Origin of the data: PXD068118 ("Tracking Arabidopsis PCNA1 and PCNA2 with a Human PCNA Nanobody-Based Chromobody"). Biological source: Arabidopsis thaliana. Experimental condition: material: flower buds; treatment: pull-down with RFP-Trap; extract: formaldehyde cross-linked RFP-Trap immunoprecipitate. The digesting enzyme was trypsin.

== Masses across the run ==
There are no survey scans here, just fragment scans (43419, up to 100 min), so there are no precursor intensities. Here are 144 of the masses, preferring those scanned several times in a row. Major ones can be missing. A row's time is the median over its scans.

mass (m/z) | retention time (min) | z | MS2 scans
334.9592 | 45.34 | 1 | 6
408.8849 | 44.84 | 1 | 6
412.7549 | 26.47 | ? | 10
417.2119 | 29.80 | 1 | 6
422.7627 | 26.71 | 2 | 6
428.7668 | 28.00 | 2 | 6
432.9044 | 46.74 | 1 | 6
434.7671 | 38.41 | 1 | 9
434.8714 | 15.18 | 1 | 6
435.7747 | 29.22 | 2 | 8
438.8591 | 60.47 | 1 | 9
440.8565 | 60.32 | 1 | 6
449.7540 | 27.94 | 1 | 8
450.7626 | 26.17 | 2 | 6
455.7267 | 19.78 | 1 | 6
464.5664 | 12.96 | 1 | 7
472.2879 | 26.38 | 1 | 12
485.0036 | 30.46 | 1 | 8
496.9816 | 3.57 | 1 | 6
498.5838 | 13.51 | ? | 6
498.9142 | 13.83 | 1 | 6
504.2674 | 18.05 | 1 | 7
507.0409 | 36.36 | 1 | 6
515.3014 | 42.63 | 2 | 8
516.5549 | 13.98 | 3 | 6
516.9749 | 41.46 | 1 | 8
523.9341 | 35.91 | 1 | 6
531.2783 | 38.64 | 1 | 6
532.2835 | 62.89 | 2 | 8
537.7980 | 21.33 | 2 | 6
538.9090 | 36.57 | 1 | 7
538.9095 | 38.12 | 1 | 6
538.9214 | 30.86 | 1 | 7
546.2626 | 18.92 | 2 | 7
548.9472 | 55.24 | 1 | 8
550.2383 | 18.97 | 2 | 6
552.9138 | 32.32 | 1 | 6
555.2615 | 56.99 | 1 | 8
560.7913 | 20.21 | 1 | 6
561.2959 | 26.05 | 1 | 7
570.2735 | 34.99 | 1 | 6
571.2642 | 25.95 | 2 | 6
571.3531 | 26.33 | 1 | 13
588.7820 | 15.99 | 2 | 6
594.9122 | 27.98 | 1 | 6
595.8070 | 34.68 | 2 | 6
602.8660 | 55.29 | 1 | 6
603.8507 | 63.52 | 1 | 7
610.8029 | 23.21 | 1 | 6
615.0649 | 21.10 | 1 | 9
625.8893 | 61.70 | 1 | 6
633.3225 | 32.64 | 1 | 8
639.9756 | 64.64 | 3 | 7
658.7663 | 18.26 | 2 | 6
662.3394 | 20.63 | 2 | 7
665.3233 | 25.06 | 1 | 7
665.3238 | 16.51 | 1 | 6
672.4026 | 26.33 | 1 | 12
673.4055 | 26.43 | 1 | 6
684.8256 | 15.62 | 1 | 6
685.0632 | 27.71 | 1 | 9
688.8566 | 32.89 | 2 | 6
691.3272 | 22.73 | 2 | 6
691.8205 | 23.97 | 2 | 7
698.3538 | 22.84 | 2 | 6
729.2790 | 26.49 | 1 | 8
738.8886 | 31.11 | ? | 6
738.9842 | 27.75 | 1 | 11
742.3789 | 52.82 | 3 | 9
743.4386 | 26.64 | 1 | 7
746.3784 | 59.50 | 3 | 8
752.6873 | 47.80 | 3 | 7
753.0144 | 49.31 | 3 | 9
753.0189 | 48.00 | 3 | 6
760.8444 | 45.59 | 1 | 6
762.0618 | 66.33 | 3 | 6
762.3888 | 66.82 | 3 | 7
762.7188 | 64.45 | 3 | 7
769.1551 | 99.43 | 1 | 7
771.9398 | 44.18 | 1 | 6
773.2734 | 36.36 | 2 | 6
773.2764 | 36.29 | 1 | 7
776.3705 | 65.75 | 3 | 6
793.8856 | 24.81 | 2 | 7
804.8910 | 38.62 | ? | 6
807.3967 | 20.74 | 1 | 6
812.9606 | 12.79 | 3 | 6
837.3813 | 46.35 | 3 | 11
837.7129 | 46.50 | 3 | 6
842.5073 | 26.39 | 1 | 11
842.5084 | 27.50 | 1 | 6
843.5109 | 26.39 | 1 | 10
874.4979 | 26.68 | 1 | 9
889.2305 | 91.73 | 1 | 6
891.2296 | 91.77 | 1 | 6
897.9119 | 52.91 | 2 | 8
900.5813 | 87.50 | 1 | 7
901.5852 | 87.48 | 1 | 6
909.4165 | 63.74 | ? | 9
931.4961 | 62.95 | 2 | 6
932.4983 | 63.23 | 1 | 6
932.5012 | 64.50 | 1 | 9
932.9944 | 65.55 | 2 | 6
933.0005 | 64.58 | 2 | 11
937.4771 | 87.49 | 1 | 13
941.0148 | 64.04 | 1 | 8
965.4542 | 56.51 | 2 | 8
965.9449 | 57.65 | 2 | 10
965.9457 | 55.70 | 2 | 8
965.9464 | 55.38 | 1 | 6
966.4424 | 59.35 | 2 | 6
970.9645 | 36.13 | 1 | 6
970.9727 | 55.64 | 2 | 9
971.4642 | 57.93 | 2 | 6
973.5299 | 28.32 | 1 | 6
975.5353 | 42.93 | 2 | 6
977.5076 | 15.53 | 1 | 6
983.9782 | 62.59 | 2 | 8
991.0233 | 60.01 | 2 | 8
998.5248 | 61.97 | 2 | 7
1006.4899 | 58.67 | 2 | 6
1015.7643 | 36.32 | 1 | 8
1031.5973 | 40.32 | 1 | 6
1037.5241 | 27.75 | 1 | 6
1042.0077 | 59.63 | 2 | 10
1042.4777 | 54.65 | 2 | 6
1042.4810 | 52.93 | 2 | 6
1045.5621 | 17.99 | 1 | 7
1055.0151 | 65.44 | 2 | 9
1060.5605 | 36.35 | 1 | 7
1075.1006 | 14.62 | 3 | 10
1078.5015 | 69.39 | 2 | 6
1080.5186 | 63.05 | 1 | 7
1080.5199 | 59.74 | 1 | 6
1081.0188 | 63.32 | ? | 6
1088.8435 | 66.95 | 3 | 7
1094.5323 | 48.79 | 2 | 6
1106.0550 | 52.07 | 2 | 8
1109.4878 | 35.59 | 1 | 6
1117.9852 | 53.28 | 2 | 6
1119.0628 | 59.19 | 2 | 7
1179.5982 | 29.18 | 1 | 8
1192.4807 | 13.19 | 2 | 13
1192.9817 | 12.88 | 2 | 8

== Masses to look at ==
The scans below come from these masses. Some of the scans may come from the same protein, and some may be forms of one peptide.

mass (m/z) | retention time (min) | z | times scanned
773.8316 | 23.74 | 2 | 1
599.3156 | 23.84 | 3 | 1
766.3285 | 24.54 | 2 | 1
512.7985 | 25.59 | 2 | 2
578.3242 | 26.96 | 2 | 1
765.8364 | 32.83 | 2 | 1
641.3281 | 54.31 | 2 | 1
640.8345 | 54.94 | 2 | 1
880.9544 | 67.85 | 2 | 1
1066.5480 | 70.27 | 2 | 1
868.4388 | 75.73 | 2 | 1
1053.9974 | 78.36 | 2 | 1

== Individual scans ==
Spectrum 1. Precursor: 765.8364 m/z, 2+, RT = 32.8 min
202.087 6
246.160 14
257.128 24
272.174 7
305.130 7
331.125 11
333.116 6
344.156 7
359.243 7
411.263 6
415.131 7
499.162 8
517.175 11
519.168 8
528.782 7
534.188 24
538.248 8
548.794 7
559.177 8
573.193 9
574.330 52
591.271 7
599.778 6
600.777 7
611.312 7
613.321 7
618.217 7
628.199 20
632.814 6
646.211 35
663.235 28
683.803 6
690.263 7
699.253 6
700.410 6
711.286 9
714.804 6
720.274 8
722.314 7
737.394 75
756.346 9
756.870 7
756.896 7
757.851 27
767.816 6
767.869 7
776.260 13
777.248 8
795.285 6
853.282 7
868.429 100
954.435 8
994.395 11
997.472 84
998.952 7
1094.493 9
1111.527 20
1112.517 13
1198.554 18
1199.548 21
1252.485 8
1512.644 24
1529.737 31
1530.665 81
Proposed peptide: SGGMSNEMYNTIAR
P(correct): 99%
Fragment annotation:
y2 246.160
internal SNE 331.125
y3 359.243
b6-NH3 517.175
b6 534.188
y5 574.330
y10-NH3++ 591.271
y10++ 599.778
b7-NH3 646.211
b7 663.235
y13++ 722.314
y6 737.394
b8-H2O 776.260
b8-NH3 777.248
y7 868.429
y8 997.472
y9-NH3 1094.493
y9 1111.527
y10 1198.554
y10 iso1 1199.548
p 1530.665

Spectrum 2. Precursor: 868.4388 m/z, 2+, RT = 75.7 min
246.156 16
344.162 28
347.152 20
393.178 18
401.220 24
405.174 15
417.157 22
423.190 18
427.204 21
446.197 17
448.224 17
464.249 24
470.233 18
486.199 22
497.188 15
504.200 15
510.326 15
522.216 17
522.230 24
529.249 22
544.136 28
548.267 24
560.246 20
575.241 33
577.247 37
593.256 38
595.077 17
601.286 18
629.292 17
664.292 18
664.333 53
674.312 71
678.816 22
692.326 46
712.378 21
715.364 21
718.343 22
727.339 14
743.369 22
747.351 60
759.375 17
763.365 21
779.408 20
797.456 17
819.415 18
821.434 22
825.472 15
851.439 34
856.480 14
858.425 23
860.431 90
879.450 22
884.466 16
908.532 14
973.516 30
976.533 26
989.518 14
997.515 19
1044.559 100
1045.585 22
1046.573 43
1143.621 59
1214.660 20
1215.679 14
Proposed peptide: GSFTEAVALIDEIENK
P(correct): 90%
Fragment annotation:
b4 393.178
b5-H2O 504.200
b5 522.216
b6-H2O 575.241
b6 593.256
a7 664.333
b7-H2O 674.312
b7 692.326
y6 747.351
b8 763.365
b9-H2O 858.425
y7 860.431
y8 973.516
b10 989.518
y9 1044.559
y10 1143.621
y11 1214.660

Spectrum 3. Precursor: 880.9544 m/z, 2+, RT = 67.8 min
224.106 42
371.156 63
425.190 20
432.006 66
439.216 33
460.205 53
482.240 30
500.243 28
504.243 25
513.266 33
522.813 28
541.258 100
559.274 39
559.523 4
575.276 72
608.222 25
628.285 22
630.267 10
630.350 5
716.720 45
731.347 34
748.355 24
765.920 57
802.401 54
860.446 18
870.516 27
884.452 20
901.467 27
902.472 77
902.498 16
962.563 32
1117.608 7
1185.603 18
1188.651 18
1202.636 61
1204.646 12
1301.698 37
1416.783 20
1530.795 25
Proposed peptide: TESAAVSTIVNLAEEAR
P(correct): 90%
Fragment annotation:
b4-H2O 371.156
b5 460.205
y4 504.243
b6-H2O 541.258
b6 559.274
y5 575.276
b7-H2O 628.285
y15++ 765.920
y7 802.401
b9 860.446
y8-NH3 884.452
y8 901.467
y11-NH3 1185.603
y11 1202.636
y12 1301.698
y15 1530.795

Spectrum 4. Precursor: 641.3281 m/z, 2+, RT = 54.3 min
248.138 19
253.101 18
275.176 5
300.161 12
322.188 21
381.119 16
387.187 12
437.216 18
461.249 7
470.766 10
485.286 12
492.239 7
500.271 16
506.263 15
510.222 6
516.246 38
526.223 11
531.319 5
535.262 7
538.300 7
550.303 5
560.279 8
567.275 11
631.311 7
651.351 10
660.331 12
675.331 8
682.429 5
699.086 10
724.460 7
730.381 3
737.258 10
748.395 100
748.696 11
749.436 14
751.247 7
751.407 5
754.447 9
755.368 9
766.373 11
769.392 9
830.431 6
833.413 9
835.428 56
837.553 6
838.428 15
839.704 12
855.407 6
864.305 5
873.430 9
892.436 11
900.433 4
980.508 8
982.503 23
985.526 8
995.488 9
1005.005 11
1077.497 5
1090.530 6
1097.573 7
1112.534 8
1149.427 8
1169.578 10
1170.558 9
Proposed peptide: LGEFSPTIN[Deamidated]FR
P(correct): 99%
Fragment annotation:
b3 300.161
y2 322.188
y3 437.216
b5-H2O 516.246
y4 550.303
b6 631.311
y5 651.351
y6-H2O 730.381
y6 748.395
y7 835.428
y8 982.503
b10-NH3 1090.530

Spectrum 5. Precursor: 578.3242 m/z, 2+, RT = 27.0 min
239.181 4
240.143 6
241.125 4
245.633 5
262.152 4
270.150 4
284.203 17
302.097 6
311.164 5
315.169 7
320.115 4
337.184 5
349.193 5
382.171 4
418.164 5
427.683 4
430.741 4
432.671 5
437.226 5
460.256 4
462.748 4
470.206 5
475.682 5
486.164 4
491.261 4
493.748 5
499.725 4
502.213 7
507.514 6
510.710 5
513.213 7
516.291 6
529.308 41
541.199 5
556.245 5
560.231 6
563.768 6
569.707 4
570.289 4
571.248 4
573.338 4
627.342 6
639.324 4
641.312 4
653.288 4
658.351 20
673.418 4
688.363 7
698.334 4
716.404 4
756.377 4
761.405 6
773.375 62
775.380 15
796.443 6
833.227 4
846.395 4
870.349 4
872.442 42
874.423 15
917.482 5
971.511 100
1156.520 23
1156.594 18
Proposed peptide: AIVVDEPGVTR
P(correct): 99%
Fragment annotation:
y5 529.308
y6 658.351
y7 773.375
y8 872.442
y9 971.511

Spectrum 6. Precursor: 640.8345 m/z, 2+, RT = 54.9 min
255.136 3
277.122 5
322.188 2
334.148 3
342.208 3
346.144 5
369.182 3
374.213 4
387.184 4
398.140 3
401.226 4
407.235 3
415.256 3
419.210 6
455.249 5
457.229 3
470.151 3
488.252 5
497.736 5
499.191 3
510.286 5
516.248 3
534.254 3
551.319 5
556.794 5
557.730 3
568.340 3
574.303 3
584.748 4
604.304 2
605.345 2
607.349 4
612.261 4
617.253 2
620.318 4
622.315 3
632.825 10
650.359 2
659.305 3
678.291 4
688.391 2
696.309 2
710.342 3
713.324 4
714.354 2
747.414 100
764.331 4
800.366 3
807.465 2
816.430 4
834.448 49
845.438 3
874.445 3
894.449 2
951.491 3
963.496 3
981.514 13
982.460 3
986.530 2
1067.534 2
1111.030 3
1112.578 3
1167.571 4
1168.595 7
Compared with scan 4, this peptide measures about 0.99 Da lighter. Recurring here: that scan's y2. Shifted by that mass: scan 4's y5 to 650.359, y6 to 747.414, y7 to 834.448, y8 to 981.514.
Proposed peptide: LGEFSPTINFR
P(correct): 99%
Fragment annotation:
y2 322.188
y6++ 374.213
y3-NH3 419.210
b5-H2O 516.248
b5 534.254
y5 650.359
b7-H2O 714.354
y6 747.414
y7-H2O 816.430
y7 834.448
b8 845.438
y8-H2O 963.496
y8 981.514
y10 1167.571

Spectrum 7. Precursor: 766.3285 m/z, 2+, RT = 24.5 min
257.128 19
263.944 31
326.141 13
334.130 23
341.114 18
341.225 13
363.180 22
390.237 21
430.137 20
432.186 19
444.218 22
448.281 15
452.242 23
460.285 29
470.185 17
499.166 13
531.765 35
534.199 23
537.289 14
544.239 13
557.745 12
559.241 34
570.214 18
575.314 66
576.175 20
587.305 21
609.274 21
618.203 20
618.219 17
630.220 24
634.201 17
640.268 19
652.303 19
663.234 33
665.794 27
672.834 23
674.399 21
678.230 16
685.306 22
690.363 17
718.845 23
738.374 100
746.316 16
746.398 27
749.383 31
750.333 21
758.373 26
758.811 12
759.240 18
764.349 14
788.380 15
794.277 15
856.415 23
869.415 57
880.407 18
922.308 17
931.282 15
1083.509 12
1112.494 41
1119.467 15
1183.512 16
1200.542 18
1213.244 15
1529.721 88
Against scan 1, this peptide measures about 0.98 Da heavier. Shared peaks include scan 1's b6 and b7. Shifted by that mass: scan 1's y5 to 575.314, y6 to 738.374, y7 to 869.415, y9 to 1112.494.
Proposed peptide: SGGMSNEMYN[Deamidated]TIAR
P(correct): 98%
Fragment annotation:
y3-H2O 341.225
y4 460.285
b6 534.199
y5 575.314
b7 663.234
y11++ 665.794
y12-H2O++ 685.306
y6 738.374
b8 794.277
y7 869.415
y9 1112.494

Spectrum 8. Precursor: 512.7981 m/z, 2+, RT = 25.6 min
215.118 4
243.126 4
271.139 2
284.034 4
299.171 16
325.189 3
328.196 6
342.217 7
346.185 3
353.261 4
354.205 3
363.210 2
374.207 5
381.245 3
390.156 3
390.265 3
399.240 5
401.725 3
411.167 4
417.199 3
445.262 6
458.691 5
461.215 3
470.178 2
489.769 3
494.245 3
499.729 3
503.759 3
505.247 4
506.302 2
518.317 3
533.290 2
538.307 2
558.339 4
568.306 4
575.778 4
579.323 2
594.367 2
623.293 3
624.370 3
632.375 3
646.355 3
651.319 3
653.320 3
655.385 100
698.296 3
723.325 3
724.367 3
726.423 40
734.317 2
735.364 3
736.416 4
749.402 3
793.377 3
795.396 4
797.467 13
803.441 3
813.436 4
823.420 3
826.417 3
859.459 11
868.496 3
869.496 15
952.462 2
Proposed peptide: GVAAAPLVGGGR
P(correct): 99%
Fragment annotation:
y2-NH3 215.118
internal VGGG 271.139
b4 299.171
y7++ 328.196
y4 346.185
y9++ 399.240
y6 558.339
y7 655.385
y8 726.423
y9 797.467
y10 868.496

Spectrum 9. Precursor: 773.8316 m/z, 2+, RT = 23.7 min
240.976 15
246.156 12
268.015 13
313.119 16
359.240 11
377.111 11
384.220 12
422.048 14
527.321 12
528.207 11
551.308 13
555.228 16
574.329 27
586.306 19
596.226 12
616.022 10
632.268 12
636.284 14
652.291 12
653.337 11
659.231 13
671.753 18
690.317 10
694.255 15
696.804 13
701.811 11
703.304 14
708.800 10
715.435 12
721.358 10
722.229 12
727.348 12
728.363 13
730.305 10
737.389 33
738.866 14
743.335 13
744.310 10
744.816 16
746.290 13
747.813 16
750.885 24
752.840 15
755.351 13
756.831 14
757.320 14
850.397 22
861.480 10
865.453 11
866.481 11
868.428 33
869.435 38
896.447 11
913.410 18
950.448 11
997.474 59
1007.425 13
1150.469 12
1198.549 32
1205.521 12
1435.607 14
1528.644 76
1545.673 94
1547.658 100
Relative to scan 1, this peptide measures about 15.99 Da heavier. Recurring here: that scan's y2, y3, y5, y6, y7, y8 and y10. Moved by the same mass, divided by the ion's charge: scan 1's y13++ to 730.305.
Proposed peptide: SGGM[Oxidation]SNEMYNTIAR
P(correct): 99%
Fragment annotation:
y2 246.156
y3 359.240
y5 574.329
y12++ 701.811
y13++ 730.305
y6 737.389
y7 868.428
y8 997.474
y10 1198.549

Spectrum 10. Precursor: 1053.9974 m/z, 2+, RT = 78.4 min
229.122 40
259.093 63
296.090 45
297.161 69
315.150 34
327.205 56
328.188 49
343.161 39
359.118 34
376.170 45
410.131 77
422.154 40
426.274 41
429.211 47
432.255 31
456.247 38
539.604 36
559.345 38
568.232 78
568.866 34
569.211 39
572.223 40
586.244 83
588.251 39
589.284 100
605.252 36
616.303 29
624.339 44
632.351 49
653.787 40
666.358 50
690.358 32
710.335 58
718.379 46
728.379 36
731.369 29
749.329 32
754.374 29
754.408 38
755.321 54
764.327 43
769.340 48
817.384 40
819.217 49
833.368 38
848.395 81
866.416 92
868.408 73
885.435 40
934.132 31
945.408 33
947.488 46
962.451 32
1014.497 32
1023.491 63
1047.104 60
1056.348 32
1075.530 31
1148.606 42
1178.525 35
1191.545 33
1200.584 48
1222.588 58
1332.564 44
Proposed peptide: EDNNLSLVEYELVNVVEE
P(correct): 90%
Fragment annotation:
y2-H2O 259.093
internal LVN 327.205
internal VVE 328.188
b3 359.118
y3 376.170
internal EYE 422.154
internal LVNV 426.274
internal NNLS 429.211
internal ELVN 456.247
b5-H2O 568.232
b5-NH3 569.211
b5 586.244
y5 589.284
b7-NH3 769.340
b8-NH3 868.408
b8 885.435
y9-H2O 1075.530
y10 1222.588

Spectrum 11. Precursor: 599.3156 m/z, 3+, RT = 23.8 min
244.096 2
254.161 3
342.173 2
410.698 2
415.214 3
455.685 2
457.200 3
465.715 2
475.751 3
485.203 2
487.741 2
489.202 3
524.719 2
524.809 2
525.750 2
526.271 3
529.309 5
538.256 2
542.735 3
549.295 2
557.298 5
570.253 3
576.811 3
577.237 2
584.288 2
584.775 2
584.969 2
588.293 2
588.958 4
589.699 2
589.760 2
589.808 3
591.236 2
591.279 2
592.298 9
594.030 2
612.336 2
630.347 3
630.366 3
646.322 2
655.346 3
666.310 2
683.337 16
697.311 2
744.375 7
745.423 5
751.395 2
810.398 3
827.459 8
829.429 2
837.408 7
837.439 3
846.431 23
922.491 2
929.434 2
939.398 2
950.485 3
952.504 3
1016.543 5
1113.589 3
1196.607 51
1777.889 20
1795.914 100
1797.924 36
Proposed peptide: [Delta:H(2)C(2)]-KGENDLPGLTDTEKPR
P(correct): 30%
Other candidates: another sequence or form 70%
Fragment annotation:
y2-H2O 254.161
b6++ 342.173
b8-NH3++ 410.698
b9++ 475.751
b10++ 526.271
y4 529.309
y10++ 557.298
b5 570.253
b6-NH3 666.310
b6 683.337
b8 837.408
y7 846.431
b9 950.485
y9 1016.543
y10 1113.589
p 1795.914

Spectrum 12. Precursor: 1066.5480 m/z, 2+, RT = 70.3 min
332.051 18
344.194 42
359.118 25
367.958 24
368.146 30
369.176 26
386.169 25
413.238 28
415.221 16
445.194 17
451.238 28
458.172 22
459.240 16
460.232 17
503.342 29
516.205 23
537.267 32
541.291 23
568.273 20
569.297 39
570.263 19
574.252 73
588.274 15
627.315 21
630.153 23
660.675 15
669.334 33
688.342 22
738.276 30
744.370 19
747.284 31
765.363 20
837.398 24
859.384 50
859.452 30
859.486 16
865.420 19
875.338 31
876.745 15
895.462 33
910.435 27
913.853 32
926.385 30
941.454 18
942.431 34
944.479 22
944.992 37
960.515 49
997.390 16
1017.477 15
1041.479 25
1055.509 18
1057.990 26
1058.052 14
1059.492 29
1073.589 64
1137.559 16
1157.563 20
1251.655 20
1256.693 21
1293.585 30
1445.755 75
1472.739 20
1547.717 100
Proposed peptide: MLVDDIGDVTITNDGATILR
P(correct): 90%
Fragment annotation:
b3 344.194
b5 574.252
b6-H2O 669.334
b7 744.370
b8 859.384
y8 859.452
y18++ 944.479
y9 960.515
b10-H2O 1041.479
p-NH3++ 1058.052
b10 1059.492
y10 1073.589
y12-NH3 1256.693
y14 1445.755

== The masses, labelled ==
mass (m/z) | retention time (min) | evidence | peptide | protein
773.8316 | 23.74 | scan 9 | SGGM[Oxidation]SNEMYNTIAR | ACLB-1
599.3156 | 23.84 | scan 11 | [Delta:H(2)C(2)]-KGENDLPGLTDTEKPR (only a guess) | RPS6A, if the peptide is right
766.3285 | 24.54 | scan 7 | SGGMSNEMYN[Deamidated]TIAR | ACLB-1
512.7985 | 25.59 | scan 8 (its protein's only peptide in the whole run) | GVAAAPLVGGGR | HEXO3 (rests on one peptide)
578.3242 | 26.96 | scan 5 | AIVVDEPGVTR | GTPase Der (A0A178VLJ5)
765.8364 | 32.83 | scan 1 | SGGMSNEMYNTIAR | ACLB-1
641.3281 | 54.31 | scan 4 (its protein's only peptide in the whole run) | LGEFSPTIN[Deamidated]FR | rps19 (rests on one peptide)
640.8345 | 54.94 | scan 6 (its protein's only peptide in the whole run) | LGEFSPTINFR | rps19 (rests on one peptide)
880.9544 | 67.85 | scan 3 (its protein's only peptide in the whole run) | TESAAVSTIVNLAEEAR | ADNT1 (rests on one peptide)
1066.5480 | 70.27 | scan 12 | MLVDDIGDVTITNDGATILR | CCT1
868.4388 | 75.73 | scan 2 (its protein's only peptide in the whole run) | GSFTEAVALIDEIENK | At3g13160 (rests on one peptide)
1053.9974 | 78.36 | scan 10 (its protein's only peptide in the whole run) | EDNNLSLVEYELVNVVEE | Expressed protein (Q8RYC3) (rests on one peptide)